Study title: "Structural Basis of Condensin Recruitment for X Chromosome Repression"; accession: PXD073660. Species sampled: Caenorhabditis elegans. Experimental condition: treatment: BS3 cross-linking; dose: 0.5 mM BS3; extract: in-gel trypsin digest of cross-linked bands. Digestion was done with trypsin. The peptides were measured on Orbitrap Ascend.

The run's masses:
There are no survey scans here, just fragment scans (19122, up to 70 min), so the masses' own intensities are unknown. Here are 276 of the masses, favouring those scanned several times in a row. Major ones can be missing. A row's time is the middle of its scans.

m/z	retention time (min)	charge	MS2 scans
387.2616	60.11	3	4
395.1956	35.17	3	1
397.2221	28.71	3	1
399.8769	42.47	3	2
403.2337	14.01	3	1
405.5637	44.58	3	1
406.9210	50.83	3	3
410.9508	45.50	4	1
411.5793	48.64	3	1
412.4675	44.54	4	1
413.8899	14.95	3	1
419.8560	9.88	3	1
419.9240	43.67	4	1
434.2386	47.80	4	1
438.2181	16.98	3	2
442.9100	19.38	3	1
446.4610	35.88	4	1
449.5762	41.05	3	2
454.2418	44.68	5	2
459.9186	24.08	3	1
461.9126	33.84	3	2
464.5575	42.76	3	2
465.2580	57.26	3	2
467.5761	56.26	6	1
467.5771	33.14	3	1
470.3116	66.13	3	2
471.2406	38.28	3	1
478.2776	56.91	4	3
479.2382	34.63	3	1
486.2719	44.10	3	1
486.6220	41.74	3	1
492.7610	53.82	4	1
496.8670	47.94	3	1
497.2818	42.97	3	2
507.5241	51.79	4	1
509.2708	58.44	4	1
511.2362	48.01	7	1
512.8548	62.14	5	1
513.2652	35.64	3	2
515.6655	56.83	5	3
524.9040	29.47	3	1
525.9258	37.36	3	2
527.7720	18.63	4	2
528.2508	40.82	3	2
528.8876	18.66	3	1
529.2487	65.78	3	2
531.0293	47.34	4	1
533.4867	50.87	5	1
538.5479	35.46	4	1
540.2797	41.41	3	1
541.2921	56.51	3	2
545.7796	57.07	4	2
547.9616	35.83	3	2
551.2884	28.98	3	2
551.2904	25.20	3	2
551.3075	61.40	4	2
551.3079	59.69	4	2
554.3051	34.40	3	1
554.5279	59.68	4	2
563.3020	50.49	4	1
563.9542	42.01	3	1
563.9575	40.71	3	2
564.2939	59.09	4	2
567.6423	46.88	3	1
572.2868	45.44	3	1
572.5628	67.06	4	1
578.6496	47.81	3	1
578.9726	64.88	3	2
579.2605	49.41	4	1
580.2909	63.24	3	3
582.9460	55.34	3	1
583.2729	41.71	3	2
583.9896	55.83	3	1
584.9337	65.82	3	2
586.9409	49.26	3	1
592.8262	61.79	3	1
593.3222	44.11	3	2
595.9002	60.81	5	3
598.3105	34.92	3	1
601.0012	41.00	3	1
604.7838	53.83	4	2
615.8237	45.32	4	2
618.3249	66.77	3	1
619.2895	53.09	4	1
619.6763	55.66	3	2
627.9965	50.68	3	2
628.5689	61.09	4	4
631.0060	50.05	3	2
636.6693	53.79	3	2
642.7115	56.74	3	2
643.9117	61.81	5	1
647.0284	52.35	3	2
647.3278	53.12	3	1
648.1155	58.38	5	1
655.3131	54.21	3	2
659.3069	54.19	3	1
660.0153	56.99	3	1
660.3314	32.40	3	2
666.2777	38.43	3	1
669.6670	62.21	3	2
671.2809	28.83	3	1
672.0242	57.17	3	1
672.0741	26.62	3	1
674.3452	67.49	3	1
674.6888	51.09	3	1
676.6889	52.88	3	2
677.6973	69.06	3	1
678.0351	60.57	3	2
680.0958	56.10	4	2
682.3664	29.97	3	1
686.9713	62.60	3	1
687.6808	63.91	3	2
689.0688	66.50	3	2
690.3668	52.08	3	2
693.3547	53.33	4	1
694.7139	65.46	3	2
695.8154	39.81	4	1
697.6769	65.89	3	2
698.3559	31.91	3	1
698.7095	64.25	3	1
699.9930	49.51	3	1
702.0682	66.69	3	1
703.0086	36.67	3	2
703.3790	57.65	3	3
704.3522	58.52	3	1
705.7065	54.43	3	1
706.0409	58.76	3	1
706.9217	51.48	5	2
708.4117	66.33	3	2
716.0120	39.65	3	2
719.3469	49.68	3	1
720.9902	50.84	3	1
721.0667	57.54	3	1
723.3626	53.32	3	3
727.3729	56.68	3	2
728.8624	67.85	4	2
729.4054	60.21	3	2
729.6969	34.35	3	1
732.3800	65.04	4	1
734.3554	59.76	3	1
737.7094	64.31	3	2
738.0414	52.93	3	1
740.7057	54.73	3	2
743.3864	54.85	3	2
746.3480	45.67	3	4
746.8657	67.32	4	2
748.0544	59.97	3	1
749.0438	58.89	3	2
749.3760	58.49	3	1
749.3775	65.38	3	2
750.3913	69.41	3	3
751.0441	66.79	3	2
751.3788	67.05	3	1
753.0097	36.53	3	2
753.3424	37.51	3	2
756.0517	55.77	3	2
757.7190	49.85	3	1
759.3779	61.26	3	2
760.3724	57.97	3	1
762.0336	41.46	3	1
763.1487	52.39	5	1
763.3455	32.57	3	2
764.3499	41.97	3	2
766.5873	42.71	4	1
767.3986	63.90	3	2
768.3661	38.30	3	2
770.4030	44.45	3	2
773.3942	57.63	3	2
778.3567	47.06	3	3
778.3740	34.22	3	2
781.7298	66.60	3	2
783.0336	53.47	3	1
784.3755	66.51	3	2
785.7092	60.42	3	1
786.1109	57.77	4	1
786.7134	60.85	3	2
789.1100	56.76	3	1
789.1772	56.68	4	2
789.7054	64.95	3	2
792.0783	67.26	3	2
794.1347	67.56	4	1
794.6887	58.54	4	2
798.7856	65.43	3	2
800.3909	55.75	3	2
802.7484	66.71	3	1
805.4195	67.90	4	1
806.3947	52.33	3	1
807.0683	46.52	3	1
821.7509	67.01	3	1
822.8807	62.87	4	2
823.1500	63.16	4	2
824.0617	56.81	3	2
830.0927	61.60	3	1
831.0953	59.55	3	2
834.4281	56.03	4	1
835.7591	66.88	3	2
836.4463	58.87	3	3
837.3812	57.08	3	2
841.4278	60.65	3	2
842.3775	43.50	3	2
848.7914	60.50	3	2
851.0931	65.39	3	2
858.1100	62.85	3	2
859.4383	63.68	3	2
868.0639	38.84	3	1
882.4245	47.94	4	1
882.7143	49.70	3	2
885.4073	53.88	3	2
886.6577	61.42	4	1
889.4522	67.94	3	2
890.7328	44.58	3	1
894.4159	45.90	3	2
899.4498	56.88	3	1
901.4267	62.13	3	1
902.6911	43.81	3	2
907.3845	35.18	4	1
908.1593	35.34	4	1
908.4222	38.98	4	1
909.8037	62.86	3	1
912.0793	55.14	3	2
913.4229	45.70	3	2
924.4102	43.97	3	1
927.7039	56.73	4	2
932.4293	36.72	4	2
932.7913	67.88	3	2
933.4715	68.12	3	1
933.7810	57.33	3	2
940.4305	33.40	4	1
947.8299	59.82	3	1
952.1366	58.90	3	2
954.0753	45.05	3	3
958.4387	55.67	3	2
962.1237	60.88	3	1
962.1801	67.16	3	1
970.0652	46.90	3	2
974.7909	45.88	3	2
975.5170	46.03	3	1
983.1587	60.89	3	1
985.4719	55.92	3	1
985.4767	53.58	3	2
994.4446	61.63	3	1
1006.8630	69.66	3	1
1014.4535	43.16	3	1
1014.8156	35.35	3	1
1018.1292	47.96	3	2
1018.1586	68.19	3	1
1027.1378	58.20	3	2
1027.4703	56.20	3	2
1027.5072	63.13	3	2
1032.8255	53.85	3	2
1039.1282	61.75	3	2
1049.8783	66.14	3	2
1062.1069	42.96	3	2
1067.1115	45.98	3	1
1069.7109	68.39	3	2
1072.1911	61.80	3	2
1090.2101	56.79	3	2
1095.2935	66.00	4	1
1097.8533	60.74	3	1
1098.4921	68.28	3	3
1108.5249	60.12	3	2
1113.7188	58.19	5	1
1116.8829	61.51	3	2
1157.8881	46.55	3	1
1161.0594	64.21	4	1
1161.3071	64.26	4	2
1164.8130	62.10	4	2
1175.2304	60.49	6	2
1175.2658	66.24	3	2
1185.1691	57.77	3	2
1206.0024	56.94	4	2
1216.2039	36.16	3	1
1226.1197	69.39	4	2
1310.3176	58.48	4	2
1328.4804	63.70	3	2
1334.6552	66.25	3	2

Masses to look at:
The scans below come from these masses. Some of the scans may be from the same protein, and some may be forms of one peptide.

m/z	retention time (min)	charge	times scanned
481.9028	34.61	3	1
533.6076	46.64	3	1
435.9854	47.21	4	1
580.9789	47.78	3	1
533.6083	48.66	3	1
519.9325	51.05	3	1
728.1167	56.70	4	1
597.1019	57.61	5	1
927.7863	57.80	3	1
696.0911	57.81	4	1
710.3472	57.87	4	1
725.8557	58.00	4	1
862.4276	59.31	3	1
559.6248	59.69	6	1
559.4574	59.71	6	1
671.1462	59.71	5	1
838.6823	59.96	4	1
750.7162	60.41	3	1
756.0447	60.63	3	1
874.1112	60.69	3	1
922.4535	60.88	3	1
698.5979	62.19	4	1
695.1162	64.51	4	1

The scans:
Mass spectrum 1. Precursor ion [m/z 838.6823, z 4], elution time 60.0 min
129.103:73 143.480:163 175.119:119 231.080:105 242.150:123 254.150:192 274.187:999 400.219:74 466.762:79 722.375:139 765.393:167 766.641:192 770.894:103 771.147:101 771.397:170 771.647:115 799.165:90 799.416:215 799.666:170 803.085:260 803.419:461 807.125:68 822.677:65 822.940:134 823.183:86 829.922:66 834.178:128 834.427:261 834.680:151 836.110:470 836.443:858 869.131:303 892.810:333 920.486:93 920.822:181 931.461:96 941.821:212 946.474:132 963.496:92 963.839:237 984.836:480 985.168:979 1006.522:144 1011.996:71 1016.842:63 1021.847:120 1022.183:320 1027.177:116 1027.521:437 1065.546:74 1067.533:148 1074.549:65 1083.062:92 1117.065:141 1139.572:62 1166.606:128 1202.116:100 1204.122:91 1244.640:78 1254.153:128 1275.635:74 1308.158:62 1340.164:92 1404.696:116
Top hit: ASIQEM[Oxidation]AVVLEGAQC[Carbamidomethyl]IIGYRVDRLHHDVR
Posterior probability: 0.90
Protein: Condensin complex subunit dpy-26 (dpy-26, G5EGE9)
Interpreted peaks: y1 175.119; int. IQ 242.150; b3-H2O 254.150; y2 274.187; b4 400.219; y7(2+) 466.762; y18(3+) 722.375; y19(3+) 765.393; y26(4+) 770.894; y26(4+) isotope 771.147; y26(4+) 2nd isotope 771.397; y26(4+) 3rd isotope 771.647; y27(4+) 799.165; y27(4+) isotope 799.416; y27(4+) 2nd isotope 799.666; y20(3+) 803.085; y20(3+) isotope 803.419; precursor-CH4SO(4+) 822.677; precursor-H2O(4+) 834.178; precursor-NH3(4+) 834.427; precursor-NH3(4+) isotope 834.680; y21(3+) 836.110; y21(3+) isotope 836.443; y22(3+) 869.131; y23(3+) 892.810; y24(3+) 941.821; y25(3+) 984.836; y25(3+) isotope 985.168; y26(3+) 1027.521; y18-NH3(2+) 1074.549; y18(2+) 1083.062; y20(2+) 1204.122

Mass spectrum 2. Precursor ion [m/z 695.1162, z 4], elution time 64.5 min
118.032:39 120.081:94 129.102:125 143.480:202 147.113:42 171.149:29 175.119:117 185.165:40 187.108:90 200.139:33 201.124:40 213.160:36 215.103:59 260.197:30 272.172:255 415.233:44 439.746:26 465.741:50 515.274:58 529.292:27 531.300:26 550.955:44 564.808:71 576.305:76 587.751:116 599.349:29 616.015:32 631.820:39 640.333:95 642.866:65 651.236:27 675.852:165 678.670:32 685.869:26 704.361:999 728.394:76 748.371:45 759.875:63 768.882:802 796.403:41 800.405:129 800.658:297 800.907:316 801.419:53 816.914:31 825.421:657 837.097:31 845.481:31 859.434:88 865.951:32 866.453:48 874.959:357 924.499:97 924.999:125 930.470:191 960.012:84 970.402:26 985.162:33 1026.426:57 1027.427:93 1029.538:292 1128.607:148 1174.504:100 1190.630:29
Top hit: AKASIQEMAVVLEGAQC[Carbamidomethyl]IIGYRVDR
Posterior probability: 0.98
Protein: Condensin complex subunit dpy-26 (dpy-26, G5EGE9)
Interpreted peaks: y1 175.119; int. VL-CO 185.165; int. VD-CO 187.108; b2 200.139; int. SI 201.124; int. VL 213.160; int. VD 215.103; y7(2+) 439.746; b9(2+) 465.741; b10(2+) 515.274; b11(2+) 564.808; y9(2+) 576.305; b6 599.349; y10-NH3(2+) 631.820; y10(2+) 640.333; y11(2+) 675.852; b13(2+) 685.869; y12(2+) 704.361; b7 728.394; y6-NH3 748.371; y13-H2O(2+) 759.875; y13(2+) 768.882; y14-NH3(2+) 816.914; y14(2+) 825.421; b8 859.434; y15-H2O(2+) 865.951; y15-NH3(2+) 866.453; y15(2+) 874.959; y16(2+) 924.499; y16(2+) isotope 924.999; b9 930.470; y17(2+) 960.012; b10 1029.538; b11 1128.607

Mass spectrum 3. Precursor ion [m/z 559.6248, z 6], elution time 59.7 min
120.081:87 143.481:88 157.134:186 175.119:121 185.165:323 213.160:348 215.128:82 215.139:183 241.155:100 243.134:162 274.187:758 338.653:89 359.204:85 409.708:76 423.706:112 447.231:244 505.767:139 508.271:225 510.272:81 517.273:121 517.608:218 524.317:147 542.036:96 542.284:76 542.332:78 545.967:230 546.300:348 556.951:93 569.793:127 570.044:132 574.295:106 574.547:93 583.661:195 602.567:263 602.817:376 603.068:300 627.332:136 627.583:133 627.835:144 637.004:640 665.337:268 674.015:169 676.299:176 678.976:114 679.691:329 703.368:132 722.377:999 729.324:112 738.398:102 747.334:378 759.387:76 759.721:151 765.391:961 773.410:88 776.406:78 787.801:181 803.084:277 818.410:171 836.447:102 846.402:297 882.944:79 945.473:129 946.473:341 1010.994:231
Top hit: ASIQEM[Oxidation]AVVLEGAQC[Carbamidomethyl]IIGYRVDRLHHDVR isolated at M+1
Posterior probability: 0.98
Protein: Condensin complex subunit dpy-26 (dpy-26, G5EGE9)
Interpreted peaks: y1 175.119; int. VL-CO 185.165; int. VL 213.160; int. LE-CO 215.139; int. LE 243.134; y2 274.187; y12(3+) 508.271; y13(3+) 545.967; y13(3+) isotope 546.300; y14(3+) 583.661; y15(3+) 637.004; b6 676.299; y16(3+) 679.691; y17(3+) 703.368; y18(3+) 722.377; b7-H2O 729.324; b7 747.334; y6-NH3 759.387; y19(3+) 765.391; y20(3+) 803.084; a8 818.410; b8 846.402; b9 945.473; b9 isotope 946.473

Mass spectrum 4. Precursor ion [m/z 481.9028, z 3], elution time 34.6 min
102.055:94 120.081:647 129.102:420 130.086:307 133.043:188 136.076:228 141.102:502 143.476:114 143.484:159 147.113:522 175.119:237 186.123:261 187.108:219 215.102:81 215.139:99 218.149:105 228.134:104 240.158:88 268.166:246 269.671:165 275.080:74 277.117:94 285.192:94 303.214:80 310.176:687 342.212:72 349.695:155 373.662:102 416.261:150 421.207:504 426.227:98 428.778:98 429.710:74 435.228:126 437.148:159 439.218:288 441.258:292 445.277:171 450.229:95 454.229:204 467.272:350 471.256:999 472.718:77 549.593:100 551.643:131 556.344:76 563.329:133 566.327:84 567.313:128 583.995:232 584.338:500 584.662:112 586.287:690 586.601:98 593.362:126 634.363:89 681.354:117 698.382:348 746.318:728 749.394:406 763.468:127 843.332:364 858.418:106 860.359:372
Top hit: [Carbamidomethyl]-KVGELNC[Carbamidomethyl]FEYK
Posterior probability: 0.65
Close rivals: K[Carbamidomethyl]VGELNC[Carbamidomethyl]FEYK, probability 0.25
Protein: Condensin complex subunit dpy-26 (dpy-26, G5EGE9)
Interpreted peaks (top candidate): immonium E 102.055; immonium F 120.081; y1-H2O 129.102; y1-NH3 130.086; immonium C(cam) 133.043; immonium Y 136.076; y1 147.113; b1 186.123; int. LN 228.134; b2-NH3 268.166; int. NC[Carbamidomethyl] 275.080; int. FE 277.117; b2 285.192; y2 310.176; b3 342.212; b6(2+) 349.695; y5(2+) 373.662; y3-H2O 421.207; b7(2+) 429.710; int. C[Carbamidomethyl]FE 437.148; y3 439.218; b4-NH3 454.229; b4 471.256; a5 556.344; b5-H2O 566.327; b5-NH3 567.313; b5 584.338; y4 586.287; b6-NH3 681.354; b6 698.382; y5 746.318; y6-NH3 843.332; b7 858.418; y6 860.359

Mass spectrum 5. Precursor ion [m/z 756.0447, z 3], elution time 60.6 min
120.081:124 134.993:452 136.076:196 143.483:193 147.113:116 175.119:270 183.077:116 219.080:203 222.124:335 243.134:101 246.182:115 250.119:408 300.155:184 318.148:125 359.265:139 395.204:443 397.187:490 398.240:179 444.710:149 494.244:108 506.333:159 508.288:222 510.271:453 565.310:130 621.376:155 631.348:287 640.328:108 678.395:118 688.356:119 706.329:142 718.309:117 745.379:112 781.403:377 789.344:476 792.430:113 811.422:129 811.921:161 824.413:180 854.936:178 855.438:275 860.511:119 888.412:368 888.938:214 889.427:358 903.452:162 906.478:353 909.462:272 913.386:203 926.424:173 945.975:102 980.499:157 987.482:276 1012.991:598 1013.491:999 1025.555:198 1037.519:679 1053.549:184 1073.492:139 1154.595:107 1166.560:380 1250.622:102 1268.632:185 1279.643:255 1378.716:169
Top hit: [Acetyl]-ASIQEM[Oxidation]AVVLEGAQC[Carbamidomethyl]IIGYR
Posterior probability: 0.30
Protein: Condensin complex subunit dpy-26 (dpy-26, G5EGE9), if the peptide is right
Interpreted peaks: immonium Y 136.076; y1 175.119; b2-H2O 183.077; int. LEG 300.155; int. M[Oxidation]AV 318.148; y3 395.204; y4 508.288; y5 621.376; y11(2+) 640.328; b6 718.309; y6 781.403; b7 789.344; b8-CH4SO 824.413; b8 888.412; y7 909.462; y8 980.499; b9 987.482; y9 1037.519; y10 1166.560; y11 1279.643; y12 1378.716

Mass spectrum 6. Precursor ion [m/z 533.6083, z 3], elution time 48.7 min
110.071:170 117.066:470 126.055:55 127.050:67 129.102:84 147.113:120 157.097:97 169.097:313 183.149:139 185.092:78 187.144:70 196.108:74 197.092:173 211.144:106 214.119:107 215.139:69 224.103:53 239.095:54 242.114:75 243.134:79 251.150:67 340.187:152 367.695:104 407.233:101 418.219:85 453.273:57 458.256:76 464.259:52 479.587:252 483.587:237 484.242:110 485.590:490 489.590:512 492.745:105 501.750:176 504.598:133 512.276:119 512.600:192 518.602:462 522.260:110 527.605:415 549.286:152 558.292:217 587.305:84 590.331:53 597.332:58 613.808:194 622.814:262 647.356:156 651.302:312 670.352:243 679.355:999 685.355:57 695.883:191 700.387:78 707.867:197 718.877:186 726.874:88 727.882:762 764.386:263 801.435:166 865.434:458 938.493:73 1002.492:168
Top hit: [Carbamidomethyl]-SPLEIHTIEDM[Oxidation]IK
Posterior probability: 0.85
Protein: Condensin complex subunit dpy-26 (dpy-26, G5EGE9)
Interpreted peaks: immonium H 110.071; a1 117.066; y1-H2O 129.102; y1 147.113; int. PL-CO 183.149; int. TI-CO 187.144; int. PL 211.144; a2 214.119; int. TI 215.139; b2-H2O 224.103; b2 242.114; int. LE 243.134; int. IH 251.150; int. PLE 340.187; b6(2+) 367.695; y3 407.233; b7(2+) 418.219; int. PLEI 453.273; b4 484.242; y12(3+) 485.590; y8-H2O(2+) 492.745; y8(2+) 501.750; precursor-CH4SO(3+) 512.276; y4 522.260; precursor-H2O(3+) 527.605; y9-H2O(2+) 549.286; y9(2+) 558.292; y5-CH4SO 587.305; int. PLEIH 590.331; y10-H2O(2+) 613.808; y10(2+) 622.814; y11-CH4SO(2+) 647.356; y5 651.302; y11-H2O(2+) 670.352; y11(2+) 679.355; y12-CH4SO(2+) 695.883; y6-CH4SO 700.387; y12-H2O(2+) 718.877; y12(2+) 727.882; y6 764.386; y7-CH4SO 801.435; y7 865.434; y8-CH4SO 938.493; y8 1002.492

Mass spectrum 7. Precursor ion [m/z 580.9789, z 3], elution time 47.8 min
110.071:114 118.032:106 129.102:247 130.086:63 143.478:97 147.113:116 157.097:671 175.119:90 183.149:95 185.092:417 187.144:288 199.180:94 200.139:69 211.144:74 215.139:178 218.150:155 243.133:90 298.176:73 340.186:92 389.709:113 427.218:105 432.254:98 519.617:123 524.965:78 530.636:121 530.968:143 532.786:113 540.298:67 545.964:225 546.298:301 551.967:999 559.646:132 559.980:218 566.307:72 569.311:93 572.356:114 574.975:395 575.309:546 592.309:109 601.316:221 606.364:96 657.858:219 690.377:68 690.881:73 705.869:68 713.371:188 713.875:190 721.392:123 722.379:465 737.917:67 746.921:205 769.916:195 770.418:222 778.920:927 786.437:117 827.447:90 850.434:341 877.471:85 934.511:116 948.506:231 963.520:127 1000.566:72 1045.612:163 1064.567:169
Top hit: SPLEIHTIEDM[Oxidation]IKAK
Posterior probability: 0.99
Protein: Condensin complex subunit dpy-26 (dpy-26, G5EGE9)
Interpreted peaks: immonium H 110.071; y1-H2O 129.102; y1-NH3 130.086; y1 147.113; a2 157.097; int. PL-CO 183.149; b2 185.092; int. TI-CO 187.144; y2-H2O 200.139; int. PL 211.144; int. TI 215.139; y2 218.150; int. LE 243.133; b3 298.176; int. PLE 340.186; b7(2+) 389.709; b4 427.218; y13(3+) 519.617; y9(2+) 532.786; b5 540.298; y14(3+) 551.967; precursor-CH4SO(3+) 559.646; precursor-CH4SO(3+) isotope 559.980; precursor-H2O(3+) 574.975; precursor-H2O(3+) isotope 575.309; y10-H2O(2+) 592.309; y10(2+) 601.316; y5 606.364; y11(2+) 657.858; y12-CH4SO(2+) 690.377; y12-CH4SO(2+) isotope 690.881; y12-H2O(2+) 713.371; y12-H2O(2+) isotope 713.875; y6 721.392; y12(2+) 722.379; y13-CH4SO(2+) 746.921; y13-H2O(2+) 769.916; y13-H2O(2+) isotope 770.418; y13(2+) 778.920; y7-CH4SO 786.437; y14(2+) 827.447; y7 850.434; y8 963.520; y9-CH4SO 1000.566; y9 1064.567

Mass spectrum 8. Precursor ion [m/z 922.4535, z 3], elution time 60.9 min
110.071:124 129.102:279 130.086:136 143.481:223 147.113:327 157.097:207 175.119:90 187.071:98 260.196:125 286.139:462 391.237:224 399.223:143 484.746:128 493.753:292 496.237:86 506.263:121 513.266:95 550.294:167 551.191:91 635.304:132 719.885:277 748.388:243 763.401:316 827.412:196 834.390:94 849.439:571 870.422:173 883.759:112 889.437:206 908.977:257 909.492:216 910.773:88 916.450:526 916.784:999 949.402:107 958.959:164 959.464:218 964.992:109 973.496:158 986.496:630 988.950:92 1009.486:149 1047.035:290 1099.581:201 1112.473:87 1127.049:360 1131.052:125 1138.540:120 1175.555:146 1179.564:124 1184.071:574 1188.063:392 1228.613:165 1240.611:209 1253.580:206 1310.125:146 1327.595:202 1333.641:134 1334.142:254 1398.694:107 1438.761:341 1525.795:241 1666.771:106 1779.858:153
Top hit: VGELNC[Carbamidomethyl]FEYKSPLEIHTIEDMIK
Posterior probability: 0.99
Protein: Condensin complex subunit dpy-26 (dpy-26, G5EGE9)
Interpreted peaks: immonium H 110.071; a2 129.102; y1-NH3 130.086; y1 147.113; b2 157.097; int. GE 187.071; y2 260.196; b3 286.139; y3 391.237; b4 399.223; y8-H2O(2+) 484.746; y8(2+) 493.753; b5-NH3 496.237; y4 506.263; b5 513.266; y9(2+) 550.294; int. NC[Carbamidomethyl]FE 551.191; y5 635.304; y12(2+) 719.885; y6 748.388; y13(2+) 763.401; y20(3+) 827.412; y7 849.439; y21(3+) 870.422; y22(3+) 889.437; y15(2+) 908.977; precursor-H2O(3+) 916.450; precursor-NH3(3+) 916.784; b8 949.402; b16(2+) 958.959; b16(2+) isotope 959.464; y16-NH3(2+) 964.992; y16(2+) 973.496; y8 986.496; b17(2+) 1009.486; y17(2+) 1047.035; y9 1099.581; b9 1112.473; y18(2+) 1127.049; y19-NH3(2+) 1175.555; y19(2+) 1184.071; b20(2+) 1188.063; y10 1228.613; y20(2+) 1240.611; b21(2+) 1253.580; b22(2+) 1310.125; b11 1327.595; y22(2+) 1333.641; y22(2+) isotope 1334.142; y12 1438.761; y13 1525.795; b14 1666.771; b15 1779.858

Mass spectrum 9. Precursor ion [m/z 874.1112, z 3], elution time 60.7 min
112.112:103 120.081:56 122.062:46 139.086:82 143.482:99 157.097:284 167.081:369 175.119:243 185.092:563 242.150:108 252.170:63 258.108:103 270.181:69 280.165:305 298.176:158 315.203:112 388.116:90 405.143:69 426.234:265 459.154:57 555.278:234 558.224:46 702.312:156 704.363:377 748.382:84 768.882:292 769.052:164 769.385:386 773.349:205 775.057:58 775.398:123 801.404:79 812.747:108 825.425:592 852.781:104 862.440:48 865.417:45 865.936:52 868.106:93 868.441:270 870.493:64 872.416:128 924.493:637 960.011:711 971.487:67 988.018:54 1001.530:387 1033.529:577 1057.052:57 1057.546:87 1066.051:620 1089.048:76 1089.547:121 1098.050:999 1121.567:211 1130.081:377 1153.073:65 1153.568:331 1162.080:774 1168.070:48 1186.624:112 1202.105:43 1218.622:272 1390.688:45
Relative to scan 2, the neutral mass is about 157.12 Da lighter. Shared peaks include that scan's y1, y12(2+), y13(2+), y14(2+), y16(2+) and y17(2+). Moved by the same mass: that scan's b8 to 702.312 (b6 here), b9 to 773.349 (b7 here), b10 to 872.416 (b8 here), b11 to 971.487 (b9 here).
Top hit: [Delta:H(2)C(2)]-ASIQEM[Oxidation]AVVLEGAQC[Carbamidomethyl]IIGYRVDR
Posterior probability: 0.90
Protein: Condensin complex subunit dpy-26 (dpy-26, G5EGE9)
Interpreted peaks: a2 157.097; b2-H2O 167.081; y1 175.119; b2 185.092; int. IQ 242.150; int. QE 258.108; a3 270.181; b3-H2O 280.165; b3 298.176; int. QEM[Oxidation] 405.143; b4 426.234; b5 555.278; b6 702.312; y12(2+) 704.363; y13(2+) 768.882; y13(2+) isotope 769.385; b7 773.349; y20(3+) 775.057; y20(3+) isotope 775.398; y21(3+) 812.747; y14(2+) 825.425; precursor-CH4SO(3+) 852.781; precursor-H2O(3+) 868.106; precursor-NH3(3+) 868.441; b8 872.416; y16(2+) 924.493; y17(2+) 960.011; b9 971.487; y18-CH4SO(2+) 1001.530; y18(2+) 1033.529; y19-CH4SO(2+) 1066.051; y19-H2O(2+) 1089.048; y19-NH3(2+) 1089.547; y19(2+) 1098.050; y20-CH4SO(2+) 1130.081; y20-H2O(2+) 1153.073; y20-NH3(2+) 1153.568; y20(2+) 1162.080; y21-CH4SO(2+) 1186.624; y21(2+) 1218.622; y12-NH3 1390.688

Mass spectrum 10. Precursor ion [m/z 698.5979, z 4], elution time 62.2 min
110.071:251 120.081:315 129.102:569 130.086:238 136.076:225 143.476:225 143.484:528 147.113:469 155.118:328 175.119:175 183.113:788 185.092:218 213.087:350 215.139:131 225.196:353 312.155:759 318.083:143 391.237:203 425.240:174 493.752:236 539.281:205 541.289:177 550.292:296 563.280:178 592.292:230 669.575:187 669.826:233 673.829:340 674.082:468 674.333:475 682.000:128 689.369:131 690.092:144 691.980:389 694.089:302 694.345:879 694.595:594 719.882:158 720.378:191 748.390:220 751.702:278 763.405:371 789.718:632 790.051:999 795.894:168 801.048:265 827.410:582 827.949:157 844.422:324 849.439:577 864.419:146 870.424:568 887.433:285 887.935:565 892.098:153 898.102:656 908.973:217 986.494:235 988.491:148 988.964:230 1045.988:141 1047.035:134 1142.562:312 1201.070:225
Compared with scan 8, the neutral mass is about 26.02 Da heavier. Recurring here: scan 8's y8(2+), y9(2+), y12(2+), y13(2+), y15(2+), y17(2+), y20(3+) and y21(3+). Moved by the same mass, divided by the ion's charge: scan 8's b3 to 312.155, b4 to 425.240, b5 to 539.281, b20(2+) to 1201.070.
Top hit: [Delta:H(2)C(2)]-VGELNC[Carbamidomethyl]FEYKSPLEIHTIEDMIK
Posterior probability: 0.85
Protein: Condensin complex subunit dpy-26 (dpy-26, G5EGE9)
Interpreted peaks: immonium H 110.071; immonium F 120.081; y1-H2O 129.102; y1-NH3 130.086; immonium Y 136.076; y1 147.113; a2 155.118; b2 183.113; int. SP 185.092; int. TI 215.139; b3 312.155; y3 391.237; b4 425.240; y8(2+) 493.752; b5 539.281; y9-H2O(2+) 541.289; y9(2+) 550.292; b17(3+) 682.000; precursor-H2O(4+) 694.089; precursor-NH3(4+) 694.345; precursor-NH3(4+) isotope 694.595; y12(2+) 719.882; y12(2+) isotope 720.378; y6 748.390; y18(3+) 751.702; y13(2+) 763.405; y19(3+) 789.718; y19(3+) isotope 790.051; b20(3+) 801.048; y20(3+) 827.410; y7 849.439; y21(3+) 870.424; y15(2+) 908.973; y8 986.494; y17(2+) 1047.035; b20(2+) 1201.070

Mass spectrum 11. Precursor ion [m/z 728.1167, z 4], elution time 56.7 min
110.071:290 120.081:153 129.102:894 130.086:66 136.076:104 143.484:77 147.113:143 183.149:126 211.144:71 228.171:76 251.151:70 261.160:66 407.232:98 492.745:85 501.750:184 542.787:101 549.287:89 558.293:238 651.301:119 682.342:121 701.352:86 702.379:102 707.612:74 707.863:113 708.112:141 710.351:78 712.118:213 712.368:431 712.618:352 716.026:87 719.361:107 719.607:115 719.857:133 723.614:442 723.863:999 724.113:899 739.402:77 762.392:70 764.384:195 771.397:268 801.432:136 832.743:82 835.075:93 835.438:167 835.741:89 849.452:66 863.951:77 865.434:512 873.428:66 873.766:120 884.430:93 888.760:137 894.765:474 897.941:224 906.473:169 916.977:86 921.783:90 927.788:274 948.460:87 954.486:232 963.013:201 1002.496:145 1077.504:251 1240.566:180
Compared with scan 6, the neutral mass is about 1310.63 Da heavier. Recurring here: scan 6's y1, y3, y5, y6, y7, y8, y8(2+) and y9(2+).
Top hit: KVGELNC[Carbamidomethyl]FEYKSPLEIHTIEDM[Oxidation]IK
Posterior probability: 0.99
Protein: Condensin complex subunit dpy-26 (dpy-26, G5EGE9)
Interpreted peaks: immonium H 110.071; immonium F 120.081; y1-H2O 129.102; y1-NH3 130.086; immonium Y 136.076; y1 147.113; b2-NH3 211.144; b2 228.171; int. IH 251.151; y3 407.232; y8-H2O(2+) 492.745; y8(2+) 501.750; y9-H2O(2+) 549.287; y9(2+) 558.293; y5 651.301; b17(3+) 682.342; precursor-CH4SO(4+) 712.118; precursor-CH4SO(4+) isotope 712.368; precursor-CH4SO(4+) 2nd isotope 712.618; b18(3+) 716.026; y12-NH3(2+) 719.361; y12-NH3(2+) isotope 719.857; precursor-H2O(4+) 723.614; precursor-NH3(4+) 723.863; precursor-NH3(4+) isotope 724.113; y13-CH4SO(2+) 739.402; y13-H2O(2+) 762.392; y6 764.384; y13(2+) 771.397; y7-CH4SO 801.432; y20(3+) 832.743; b21(3+) 835.075; y14(2+) 835.438; y7 865.434; y22(3+) 894.765; b15(2+) 897.941; y15(2+) 916.977; b23(3+) 921.783; y23(3+) 927.788; b8 948.460; b16(2+) 954.486; y8 1002.496; b9 1077.504; b10 1240.566

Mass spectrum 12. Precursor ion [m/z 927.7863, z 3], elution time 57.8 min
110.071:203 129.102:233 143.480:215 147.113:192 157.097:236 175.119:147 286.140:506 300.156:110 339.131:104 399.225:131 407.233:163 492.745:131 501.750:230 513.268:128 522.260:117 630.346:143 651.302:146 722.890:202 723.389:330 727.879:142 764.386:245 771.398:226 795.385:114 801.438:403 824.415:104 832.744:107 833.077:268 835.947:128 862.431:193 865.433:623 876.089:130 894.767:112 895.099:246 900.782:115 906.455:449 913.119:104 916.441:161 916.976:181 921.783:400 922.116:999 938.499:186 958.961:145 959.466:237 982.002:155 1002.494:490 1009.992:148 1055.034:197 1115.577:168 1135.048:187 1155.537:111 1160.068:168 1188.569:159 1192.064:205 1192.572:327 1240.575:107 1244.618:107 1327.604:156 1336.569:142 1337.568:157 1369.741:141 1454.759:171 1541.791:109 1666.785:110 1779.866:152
Relative to scan 8, the neutral mass is about 16.00 Da heavier. Shared peaks include scan 8's b3, b4, b5, b11, b14, b15, b16(2+) and y1. Moved by the same mass: scan 8's y3 to 407.233, y4 to 522.260, y5 to 651.302, y6 to 764.386, y7 to 865.433.
Top hit: VGELNC[Carbamidomethyl]FEYKSPLEIHTIEDM[Oxidation]IK
Posterior probability: 0.99
Protein: Condensin complex subunit dpy-26 (dpy-26, G5EGE9)
Interpreted peaks: immonium H 110.071; a2 129.102; y1 147.113; b2 157.097; b3 286.140; int. GEL 300.156; b4 399.225; y3 407.233; y8-H2O(2+) 492.745; y8(2+) 501.750; b5 513.268; y4 522.260; y5 651.302; y12(2+) 727.879; y6 764.386; y13(2+) 771.398; y7-CH4SO 801.438; y20(3+) 832.744; y20(3+) isotope 833.077; y7 865.433; y22(3+) 894.767; y22(3+) isotope 895.099; precursor-CH4SO(3+) 906.455; y15(2+) 916.976; precursor-H2O(3+) 921.783; precursor-NH3(3+) 922.116; y8-CH4SO 938.499; b16(2+) 958.961; b16(2+) isotope 959.466; y8 1002.494; y17(2+) 1055.034; y9 1115.577; y18(2+) 1135.048; y19-CH4SO(2+) 1160.068; y19(2+) 1192.064; y19(2+) isotope 1192.572; b10 1240.575; y10 1244.618; b11 1327.604; y12 1454.759; y13 1541.791; b14 1666.785; b15 1779.866

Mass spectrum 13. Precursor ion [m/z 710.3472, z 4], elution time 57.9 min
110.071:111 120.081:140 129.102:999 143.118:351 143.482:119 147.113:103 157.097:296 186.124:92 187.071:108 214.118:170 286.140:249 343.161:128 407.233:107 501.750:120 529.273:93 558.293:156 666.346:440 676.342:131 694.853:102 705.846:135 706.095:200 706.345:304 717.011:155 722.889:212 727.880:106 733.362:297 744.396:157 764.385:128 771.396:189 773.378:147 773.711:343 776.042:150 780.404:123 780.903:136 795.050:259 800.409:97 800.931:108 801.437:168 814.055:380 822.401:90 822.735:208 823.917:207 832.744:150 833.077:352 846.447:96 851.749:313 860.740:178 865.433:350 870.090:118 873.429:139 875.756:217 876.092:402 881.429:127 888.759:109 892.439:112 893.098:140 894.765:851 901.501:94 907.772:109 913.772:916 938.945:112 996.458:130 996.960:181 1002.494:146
Top hit: [Carbamidomethyl]-VGELNC[Carbamidomethyl]FEYKSPLEIHTIEDM[Oxidation]IK
Posterior probability: 0.40
Close rivals: VGELNC[Carbamidomethyl]FEYK[Carbamidomethyl]SPLEIHTIEDM[Oxidation]IK, probability 0.20; VGE[Carbamidomethyl]LNC[Carbamidomethyl]FEYKSPLEIHTIEDM[Oxidation]IK, probability 0.05; VGELNC[Carbamidomethyl]FE[Carbamidomethyl]YKSPLEIHTIEDM[Oxidation]IK, probability 0.05
Protein: Condensin complex subunit dpy-26 (dpy-26, G5EGE9), if the peptide is right
Interpreted peaks (top candidate): immonium H 110.071; immonium F 120.081; a1 129.102; y1 147.113; b1 157.097; a2 186.124; b2 214.118; b3 343.161; y3 407.233; y8(2+) 501.750; y9(2+) 558.293; precursor-H2O(4+) 705.846; precursor-NH3(4+) 706.095; precursor-NH3(4+) isotope 706.345; y12(2+) 727.880; y6 764.385; y13(2+) 771.396; y19(3+) 795.050; y7-CH4SO 801.437; y20(3+) 832.744; y20(3+) isotope 833.077; y7 865.433; y21(3+) 875.756; y21(3+) isotope 876.092; y22(3+) 894.765; y8 1002.494

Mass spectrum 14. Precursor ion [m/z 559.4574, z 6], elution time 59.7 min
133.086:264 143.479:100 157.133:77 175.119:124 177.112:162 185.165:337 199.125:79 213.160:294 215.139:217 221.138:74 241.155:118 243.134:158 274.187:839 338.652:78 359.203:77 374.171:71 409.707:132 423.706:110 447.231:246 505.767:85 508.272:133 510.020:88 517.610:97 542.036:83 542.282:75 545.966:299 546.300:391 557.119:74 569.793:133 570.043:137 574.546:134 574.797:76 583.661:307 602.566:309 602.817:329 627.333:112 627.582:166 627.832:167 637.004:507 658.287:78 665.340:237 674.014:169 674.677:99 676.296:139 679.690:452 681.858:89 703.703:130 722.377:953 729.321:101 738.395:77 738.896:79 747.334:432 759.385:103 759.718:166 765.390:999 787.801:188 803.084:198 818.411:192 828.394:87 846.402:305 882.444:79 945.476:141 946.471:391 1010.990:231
Same neutral mass as scan 1, at another charge and at about the same time. Recurring here: that scan's y1, y2, y18(3+), y19(3+) and y20(3+).
Top hit: ASIQEM[Oxidation]AVVLEGAQC[Carbamidomethyl]IIGYRVDRLHHDVR
Posterior probability: 0.90
Protein: Condensin complex subunit dpy-26 (dpy-26, G5EGE9)
Interpreted peaks: y1 175.119; int. VL-CO 185.165; int. VL 213.160; int. LE-CO 215.139; int. LE 243.134; y2 274.187; y12(3+) 508.272; y13(3+) 545.966; y13(3+) isotope 546.300; y14(3+) 583.661; y15(3+) 637.004; b6-H2O 658.287; b6 676.296; y16(3+) 679.690; y18(3+) 722.377; b7-H2O 729.321; b7 747.334; y6-NH3 759.385; y19(3+) 765.390; y20(3+) 803.084; a8 818.411; b8-H2O 828.394; b8 846.402; b9 945.476

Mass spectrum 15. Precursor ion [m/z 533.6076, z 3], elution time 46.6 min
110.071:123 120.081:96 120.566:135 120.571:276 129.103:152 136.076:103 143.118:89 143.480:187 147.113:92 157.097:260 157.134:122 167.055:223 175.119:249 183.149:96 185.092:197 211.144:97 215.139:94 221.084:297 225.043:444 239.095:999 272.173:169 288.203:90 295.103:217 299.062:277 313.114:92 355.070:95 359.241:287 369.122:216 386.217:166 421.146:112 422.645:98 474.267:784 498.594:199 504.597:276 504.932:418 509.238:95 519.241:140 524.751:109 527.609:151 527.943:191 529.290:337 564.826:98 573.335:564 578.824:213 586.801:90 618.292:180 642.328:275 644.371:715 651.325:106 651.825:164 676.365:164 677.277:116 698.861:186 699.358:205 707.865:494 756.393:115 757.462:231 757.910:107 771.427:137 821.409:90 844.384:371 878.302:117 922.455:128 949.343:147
Top hit: SPLEIHTIED[Carbamidomethyl]M[Oxidation]IK
Posterior probability: 0.35
Close rivals: SPLEIHTIE[Carbamidomethyl]DM[Oxidation]IK, probability 0.35
Protein: Condensin complex subunit dpy-26 (dpy-26, G5EGE9), if the peptide is right
Interpreted peaks (top candidate): immonium H 110.071; y1-H2O 129.103; y1 147.113; a2 157.097; b2 185.092; y12(3+) 504.597; y12(3+) isotope 504.932; precursor-H2O(3+) 527.609; precursor-H2O(3+) isotope 527.943; y9(2+) 586.801; y10(2+) 651.325; y10(2+) isotope 651.825; y11-H2O(2+) 698.861; y11-NH3(2+) 699.358; y11(2+) 707.865; y12(2+) 756.393; y6 821.409; y7 922.455

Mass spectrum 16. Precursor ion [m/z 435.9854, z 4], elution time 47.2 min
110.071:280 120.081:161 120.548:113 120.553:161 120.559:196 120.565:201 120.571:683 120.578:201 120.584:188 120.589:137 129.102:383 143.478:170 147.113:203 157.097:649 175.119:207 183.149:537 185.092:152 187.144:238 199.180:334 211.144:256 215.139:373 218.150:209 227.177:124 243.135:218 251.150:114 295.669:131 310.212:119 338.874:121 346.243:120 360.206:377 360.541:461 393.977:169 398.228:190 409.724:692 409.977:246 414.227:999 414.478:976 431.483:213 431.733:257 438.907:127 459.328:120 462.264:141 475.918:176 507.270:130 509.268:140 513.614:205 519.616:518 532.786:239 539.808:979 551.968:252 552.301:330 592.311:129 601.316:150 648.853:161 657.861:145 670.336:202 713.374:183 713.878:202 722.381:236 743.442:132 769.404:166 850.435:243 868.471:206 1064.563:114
The same neutral mass as scan 7, at another charge. Shared peaks include scan 7's y7, y9, y9(2+), y10(2+), y11(2+), y12(2+), y13(3+) and y14(3+).
Top hit: SPLEIHTIEDM[Oxidation]IKAK
Posterior probability: 0.99
Protein: Condensin complex subunit dpy-26 (dpy-26, G5EGE9)
Interpreted peaks: immonium H 110.071; y1-H2O 129.102; y1 147.113; a2 157.097; b2 185.092; y2 218.150; y3 346.243; y14(4+) 414.227; y14(4+) isotope 414.478; precursor-H2O(4+) 431.483; precursor-NH3(4+) 431.733; y11(3+) 438.907; y4 459.328; y13(3+) 519.616; y9(2+) 532.786; y14(3+) 551.968; y14(3+) isotope 552.301; y10-H2O(2+) 592.311; y10(2+) 601.316; y11-H2O(2+) 648.853; y11(2+) 657.861; y12-H2O(2+) 713.374; y12-H2O(2+) isotope 713.878; y12(2+) 722.381; y7 850.435; y9 1064.563

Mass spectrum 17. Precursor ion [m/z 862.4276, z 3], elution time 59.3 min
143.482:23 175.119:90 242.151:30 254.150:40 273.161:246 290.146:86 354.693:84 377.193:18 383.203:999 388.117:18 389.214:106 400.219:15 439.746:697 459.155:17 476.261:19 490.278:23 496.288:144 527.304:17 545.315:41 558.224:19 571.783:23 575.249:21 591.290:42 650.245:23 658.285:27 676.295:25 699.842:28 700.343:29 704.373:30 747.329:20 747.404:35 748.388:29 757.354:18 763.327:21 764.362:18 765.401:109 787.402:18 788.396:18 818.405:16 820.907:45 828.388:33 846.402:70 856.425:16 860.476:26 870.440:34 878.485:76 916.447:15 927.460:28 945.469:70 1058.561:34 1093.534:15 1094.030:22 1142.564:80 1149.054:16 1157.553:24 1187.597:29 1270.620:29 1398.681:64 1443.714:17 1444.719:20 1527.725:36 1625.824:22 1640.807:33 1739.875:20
Relative to scan 1, the neutral mass is about 766.44 Da lighter. Recurring here: scan 1's b4 and y1. Shifted by that mass, divided by the ion's charge: that scan's y18(2+) to 699.842 (y12(2+) here), y20(2+) to 820.907 (y14(2+) here).
Top hit: ASIQEM[Oxidation]AVVLEGAQC[Trioxidation]IIGYRVDR
Posterior probability: 0.90
Protein: Condensin complex subunit dpy-26 (dpy-26, G5EGE9)
Interpreted peaks: y1 175.119; int. IQ 242.151; b3-H2O 254.150; y4(2+) 273.161; y2 290.146; y5(2+) 354.693; int. GYR 377.193; y6(2+) 383.203; y3 389.214; b4 400.219; y7(2+) 439.746; int. GYRV 476.261; int. IGYR 490.278; y8(2+) 496.288; y4-H2O 527.304; y4 545.315; y9(2+) 571.783; b6-H2O 658.285; b6 676.295; y12(2+) 699.842; y12(2+) isotope 700.343; b7 747.329; y13(2+) 764.362; y6 765.401; a8 818.405; y14(2+) 820.907; b8-H2O 828.388; b8 846.402; precursor-H2O(3+) 856.425; y7-H2O 860.476; y15(2+) 870.440; y7 878.485; b9-H2O 927.460; b9 945.469; b10 1058.561; y19(2+) 1093.534; y19(2+) isotope 1094.030; y9 1142.564; y20-NH3(2+) 1149.054; y20(2+) 1157.553; b11 1187.597; y10 1270.620; y12 1398.681; b14 1443.714; b14 isotope 1444.719; y13 1527.725; y14 1640.807; y15 1739.875

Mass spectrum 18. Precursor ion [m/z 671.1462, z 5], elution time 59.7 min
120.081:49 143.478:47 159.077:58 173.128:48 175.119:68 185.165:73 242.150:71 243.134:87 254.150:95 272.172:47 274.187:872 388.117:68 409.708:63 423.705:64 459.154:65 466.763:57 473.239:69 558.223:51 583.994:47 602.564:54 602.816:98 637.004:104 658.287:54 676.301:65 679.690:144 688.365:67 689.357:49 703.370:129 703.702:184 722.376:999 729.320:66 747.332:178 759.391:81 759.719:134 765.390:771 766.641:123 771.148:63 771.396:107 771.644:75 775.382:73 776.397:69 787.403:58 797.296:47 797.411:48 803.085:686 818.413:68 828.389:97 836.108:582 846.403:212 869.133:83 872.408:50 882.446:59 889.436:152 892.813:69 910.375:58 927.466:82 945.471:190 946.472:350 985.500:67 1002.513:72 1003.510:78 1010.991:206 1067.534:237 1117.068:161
The same neutral mass as scan 1, at another charge and at about the same time. The peaks in common include scan 1's y2, y7(2+), y18(3+), y19(3+), y20(3+), y21(3+), y22(3+) and y23(3+).
Top hit: ASIQEM[Oxidation]AVVLEGAQC[Carbamidomethyl]IIGYRVDRLHHDVR
Posterior probability: 0.90
Protein: Condensin complex subunit dpy-26 (dpy-26, G5EGE9)
Interpreted peaks: b2 159.077; y1 175.119; int. IQ 242.150; int. LE 243.134; b3-H2O 254.150; y2 274.187; y7(2+) 466.763; y15(3+) 637.004; b6-H2O 658.287; b6 676.301; y16(3+) 679.690; y17(3+) 703.370; y17(3+) isotope 703.702; y18(3+) 722.376; b7-H2O 729.320; b7 747.332; y6-NH3 759.391; y19(3+) 765.390; y20(3+) 803.085; a8 818.413; b8-H2O 828.389; y21(3+) 836.108; b8 846.403; y22(3+) 869.133; y23(3+) 892.813; b9-H2O 927.466; b9 945.471

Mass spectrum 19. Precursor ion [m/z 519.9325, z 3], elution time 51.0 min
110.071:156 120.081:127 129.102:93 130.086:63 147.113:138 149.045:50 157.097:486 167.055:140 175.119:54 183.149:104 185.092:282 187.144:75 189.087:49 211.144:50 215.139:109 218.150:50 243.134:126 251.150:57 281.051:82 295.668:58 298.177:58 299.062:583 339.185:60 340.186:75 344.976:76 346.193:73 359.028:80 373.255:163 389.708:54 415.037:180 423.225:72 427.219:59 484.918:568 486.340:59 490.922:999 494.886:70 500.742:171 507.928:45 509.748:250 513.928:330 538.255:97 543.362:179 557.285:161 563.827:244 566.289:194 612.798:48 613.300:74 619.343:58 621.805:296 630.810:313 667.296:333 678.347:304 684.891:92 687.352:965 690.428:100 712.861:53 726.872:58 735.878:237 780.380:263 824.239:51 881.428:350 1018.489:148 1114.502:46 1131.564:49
Against scan 16, this peptide measures about 183.14 Da lighter. Shared peaks include scan 16's b2 and y1. Moved by the same mass, divided by the ion's charge: that scan's y7 to 667.296 (y5 here), y9 to 881.428 (y7 here), y10(2+) to 509.748 (y8(2+) here), y11(2+) to 566.289 (y9(2+) here), y12(2+) to 630.810 (y10(2+) here).
Top hit: SPLEIHTIEDM[Dioxidation]IK
Posterior probability: 0.90
Protein: Condensin complex subunit dpy-26 (dpy-26, G5EGE9)
Interpreted peaks: immonium H 110.071; y1-H2O 129.102; y1-NH3 130.086; y1 147.113; a2 157.097; int. PL-CO 183.149; b2 185.092; int. TI-CO 187.144; int. PL 211.144; int. TI 215.139; int. LE 243.134; int. IH 251.150; b3 298.177; b6(2+) 339.185; int. PLE 340.186; b7(2+) 389.708; y3 423.225; b4 427.219; y12(3+) 490.922; y8-H2O(2+) 500.742; y8(2+) 509.748; precursor-H2O(3+) 513.928; y4 538.255; y9-H2O(2+) 557.285; y9(2+) 566.289; y10-H2O(2+) 621.805; y10(2+) 630.810; y5 667.296; y11-H2O(2+) 678.347; y11(2+) 687.352; y12-H2O(2+) 726.872; y12(2+) 735.878; y6 780.380; y7 881.428; y8 1018.489; y9 1131.564

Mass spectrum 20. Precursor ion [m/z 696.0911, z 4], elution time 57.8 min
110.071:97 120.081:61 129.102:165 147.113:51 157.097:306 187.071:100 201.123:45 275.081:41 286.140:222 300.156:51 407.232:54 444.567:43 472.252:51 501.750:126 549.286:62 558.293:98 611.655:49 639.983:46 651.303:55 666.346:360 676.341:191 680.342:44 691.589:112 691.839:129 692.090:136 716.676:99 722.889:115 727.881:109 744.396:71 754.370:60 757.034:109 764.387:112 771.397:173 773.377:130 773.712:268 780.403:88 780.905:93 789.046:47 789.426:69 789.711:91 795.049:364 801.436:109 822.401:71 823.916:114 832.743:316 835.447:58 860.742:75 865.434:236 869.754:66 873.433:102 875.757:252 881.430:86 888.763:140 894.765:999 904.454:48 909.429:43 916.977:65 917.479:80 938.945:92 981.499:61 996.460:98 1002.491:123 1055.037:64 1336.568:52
Same neutral mass as scan 12, at another charge and at about the same time. Shared peaks include scan 12's y8, y8(2+), y12(2+), y13(2+), y15(2+), y17(2+), y20(3+) and y22(3+).
Top hit: VGELNC[Carbamidomethyl]FEYKSPLEIHTIEDM[Oxidation]IK
Posterior probability: 0.99
Protein: Condensin complex subunit dpy-26 (dpy-26, G5EGE9)
Interpreted peaks: immonium H 110.071; immonium F 120.081; a2 129.102; y1 147.113; b2 157.097; int. GE 187.071; int. NC[Carbamidomethyl] 275.081; b3 286.140; int. GEL 300.156; y3 407.232; y8(2+) 501.750; y9-H2O(2+) 549.286; y9(2+) 558.293; y15(3+) 611.655; y5 651.303; precursor-H2O(4+) 691.589; precursor-NH3(4+) 691.839; precursor-NH3(4+) isotope 692.090; y12(2+) 727.881; y18(3+) 757.034; y6 764.387; y13(2+) 771.397; y19(3+) 795.049; y7-CH4SO 801.436; y20(3+) 832.743; y14(2+) 835.447; y7 865.434; y21(3+) 875.757; b15-H2O(2+) 881.430; y22(3+) 894.765; y15(2+) 916.977; y15(2+) isotope 917.479; y16(2+) 981.499; y8 1002.491; y17(2+) 1055.037

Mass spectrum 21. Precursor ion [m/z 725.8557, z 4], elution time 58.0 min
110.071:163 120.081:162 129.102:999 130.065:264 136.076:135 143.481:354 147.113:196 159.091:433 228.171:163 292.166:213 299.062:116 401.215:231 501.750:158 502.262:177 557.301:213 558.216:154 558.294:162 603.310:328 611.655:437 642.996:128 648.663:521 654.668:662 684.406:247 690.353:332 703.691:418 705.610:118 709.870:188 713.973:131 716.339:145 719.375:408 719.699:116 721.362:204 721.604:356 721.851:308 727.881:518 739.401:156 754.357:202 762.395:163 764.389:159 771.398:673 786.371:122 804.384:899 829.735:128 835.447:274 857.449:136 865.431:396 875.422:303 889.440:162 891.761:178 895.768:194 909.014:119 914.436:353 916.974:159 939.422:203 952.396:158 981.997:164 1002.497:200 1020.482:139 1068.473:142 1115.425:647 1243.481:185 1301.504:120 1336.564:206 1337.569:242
Compared with scan 11, the neutral mass is about 9.04 Da lighter. Shared peaks include that scan's y6, y7, y8, y8(2+), y9(2+), y13(2+), y14(2+) and y15(2+). Moved by the same mass, divided by the ion's charge: scan 11's b8 to 939.422, b9 to 1068.473, y20(3+) to 829.735, y22(3+) to 891.761.
Top hit: KVGELNC[Trioxidation]FEYKSPLEIHTIEDM[Oxidation]IK
Posterior probability: 0.80
Protein: Condensin complex subunit dpy-26 (dpy-26, G5EGE9), if the peptide is right
Interpreted peaks: immonium H 110.071; immonium F 120.081; y1-H2O 129.102; immonium Y 136.076; y1 147.113; b2 228.171; int. YK 292.166; y8(2+) 501.750; y14(3+) 557.301; y9(2+) 558.294; y15(3+) 611.655; y16(3+) 654.668; y17(3+) 703.691; y12-NH3(2+) 719.375; precursor-H2O(4+) 721.362; precursor-NH3(4+) 721.604; precursor-NH3(4+) isotope 721.851; y12(2+) 727.881; y13-CH4SO(2+) 739.401; y13-H2O(2+) 762.395; y6 764.389; y13(2+) 771.398; y20(3+) 829.735; y14(2+) 835.447; y7 865.431; y22(3+) 891.761; y15(2+) 916.974; b8 939.422; y8 1002.497; b9 1068.473

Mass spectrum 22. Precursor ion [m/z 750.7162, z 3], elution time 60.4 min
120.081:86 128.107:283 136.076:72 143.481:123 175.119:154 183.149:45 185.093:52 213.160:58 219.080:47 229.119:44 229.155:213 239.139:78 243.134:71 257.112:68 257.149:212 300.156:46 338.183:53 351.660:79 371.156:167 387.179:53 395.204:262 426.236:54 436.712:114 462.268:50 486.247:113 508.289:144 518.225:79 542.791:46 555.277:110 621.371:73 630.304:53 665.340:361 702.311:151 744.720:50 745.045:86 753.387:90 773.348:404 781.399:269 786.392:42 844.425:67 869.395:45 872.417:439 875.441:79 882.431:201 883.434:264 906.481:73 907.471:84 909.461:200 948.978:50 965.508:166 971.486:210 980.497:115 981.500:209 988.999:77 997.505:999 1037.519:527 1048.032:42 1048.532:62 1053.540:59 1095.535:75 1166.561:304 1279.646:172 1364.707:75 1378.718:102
Against scan 9, this peptide measures about 370.19 Da lighter. The peaks in common include that scan's b2, b4, b5, b6, b7, b8, b9 and y1.
Top hit: [Delta:H(2)C(2)]-ASIQEM[Oxidation]AVVLEGAQC[Carbamidomethyl]IIGYR
Posterior probability: 0.70
Protein: Condensin complex subunit dpy-26 (dpy-26, G5EGE9), if the peptide is right
Interpreted peaks: immonium Y 136.076; y1 175.119; b2 185.093; int. VL 213.160; int. M[Oxidation]A 219.080; int. LE 243.134; int. LEG 300.156; y2 338.183; y3 395.204; b4 426.236; y4 508.289; int. IQEM[Oxidation] 518.225; b5 555.277; y5 621.371; b6 702.311; precursor-NH3(3+) 745.045; b7 773.348; y6 781.399; a8 844.425; b8 872.417; y7 909.461; b9 971.486; y8 980.497; y9 1037.519; y10 1166.561; y11 1279.646; y12 1378.718

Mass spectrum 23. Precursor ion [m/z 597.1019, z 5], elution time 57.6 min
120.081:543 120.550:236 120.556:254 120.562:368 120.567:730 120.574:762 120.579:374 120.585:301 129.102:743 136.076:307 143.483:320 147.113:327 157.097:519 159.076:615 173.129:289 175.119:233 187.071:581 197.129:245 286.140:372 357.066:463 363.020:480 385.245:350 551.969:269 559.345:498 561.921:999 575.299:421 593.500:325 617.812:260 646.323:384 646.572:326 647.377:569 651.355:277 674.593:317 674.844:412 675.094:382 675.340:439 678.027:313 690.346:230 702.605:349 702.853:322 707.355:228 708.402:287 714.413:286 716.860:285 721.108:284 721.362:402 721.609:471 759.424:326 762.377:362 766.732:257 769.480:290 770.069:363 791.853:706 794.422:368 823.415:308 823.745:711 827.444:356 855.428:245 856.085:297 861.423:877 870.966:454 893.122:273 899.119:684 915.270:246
Top hit: VGELNC[Carbamidomethyl]FEYKSPLEIHTIEDM[Oxidation]IKAK isolated at M+1
Posterior probability: 0.85
Protein: Condensin complex subunit dpy-26 (dpy-26, G5EGE9)
Interpreted peaks: immonium F 120.081; a2 129.102; immonium Y 136.076; y1 147.113; b2 157.097; b3 286.140; y14(3+) 551.969; precursor-NH3(5+) 593.500; y17(3+) 678.027; y19(3+) 770.069; y20(3+) 823.415; y20(3+) isotope 823.745; y14(2+) 827.444; y21(3+) 861.423; y15(2+) 870.966; y22(3+) 899.119

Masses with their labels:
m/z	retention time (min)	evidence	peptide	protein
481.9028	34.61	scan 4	[Carbamidomethyl]-KVGELNC[Carbamidomethyl]FEYK (site uncertain)	dpy-26
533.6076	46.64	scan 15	SPLEIHTIED[Carbamidomethyl]M[Oxidation]IK (only a guess)	dpy-26, if the peptide is right
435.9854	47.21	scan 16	SPLEIHTIEDM[Oxidation]IKAK	dpy-26
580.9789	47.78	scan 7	SPLEIHTIEDM[Oxidation]IKAK	dpy-26
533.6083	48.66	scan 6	[Carbamidomethyl]-SPLEIHTIEDM[Oxidation]IK	dpy-26
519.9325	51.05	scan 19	SPLEIHTIEDM[Dioxidation]IK	dpy-26
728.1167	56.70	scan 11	KVGELNC[Carbamidomethyl]FEYKSPLEIHTIEDM[Oxidation]IK	dpy-26
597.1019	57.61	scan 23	VGELNC[Carbamidomethyl]FEYKSPLEIHTIEDM[Oxidation]IKAK isolated at M+1	dpy-26
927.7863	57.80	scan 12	VGELNC[Carbamidomethyl]FEYKSPLEIHTIEDM[Oxidation]IK	dpy-26
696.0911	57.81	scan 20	VGELNC[Carbamidomethyl]FEYKSPLEIHTIEDM[Oxidation]IK	dpy-26
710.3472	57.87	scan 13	[Carbamidomethyl]-VGELNC[Carbamidomethyl]FEYKSPLEIHTIEDM[Oxidation]IK (only a guess)	dpy-26, if the peptide is right
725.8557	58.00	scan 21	KVGELNC[Trioxidation]FEYKSPLEIHTIEDM[Oxidation]IK (uncertain)	dpy-26, if the peptide is right
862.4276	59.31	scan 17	ASIQEM[Oxidation]AVVLEGAQC[Trioxidation]IIGYRVDR	dpy-26
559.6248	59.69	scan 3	ASIQEM[Oxidation]AVVLEGAQC[Carbamidomethyl]IIGYRVDRLHHDVR isolated at M+1	dpy-26
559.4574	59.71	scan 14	ASIQEM[Oxidation]AVVLEGAQC[Carbamidomethyl]IIGYRVDRLHHDVR	dpy-26
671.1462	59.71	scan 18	ASIQEM[Oxidation]AVVLEGAQC[Carbamidomethyl]IIGYRVDRLHHDVR	dpy-26
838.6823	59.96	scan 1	ASIQEM[Oxidation]AVVLEGAQC[Carbamidomethyl]IIGYRVDRLHHDVR	dpy-26
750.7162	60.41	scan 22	[Delta:H(2)C(2)]-ASIQEM[Oxidation]AVVLEGAQC[Carbamidomethyl]IIGYR (uncertain)	dpy-26, if the peptide is right
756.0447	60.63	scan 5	[Acetyl]-ASIQEM[Oxidation]AVVLEGAQC[Carbamidomethyl]IIGYR (only a guess)	dpy-26, if the peptide is right
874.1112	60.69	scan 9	[Delta:H(2)C(2)]-ASIQEM[Oxidation]AVVLEGAQC[Carbamidomethyl]IIGYRVDR	dpy-26
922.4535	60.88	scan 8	VGELNC[Carbamidomethyl]FEYKSPLEIHTIEDMIK	dpy-26
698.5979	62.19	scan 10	[Delta:H(2)C(2)]-VGELNC[Carbamidomethyl]FEYKSPLEIHTIEDMIK	dpy-26
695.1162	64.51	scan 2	AKASIQEMAVVLEGAQC[Carbamidomethyl]IIGYRVDR	dpy-26

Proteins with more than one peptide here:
- Scans 1, 2, 3, 4, 6, 7, 8, 9, 10, 11, 12, 14, 16, 17, 18, 19, 20 and 23: 9 peptides of Condensin complex subunit dpy-26 (dpy-26, G5EGE9). These scans cover residues 66-120 of its 1263 residues. Scans 5, 13, 15, 21 and 22 may belong here too.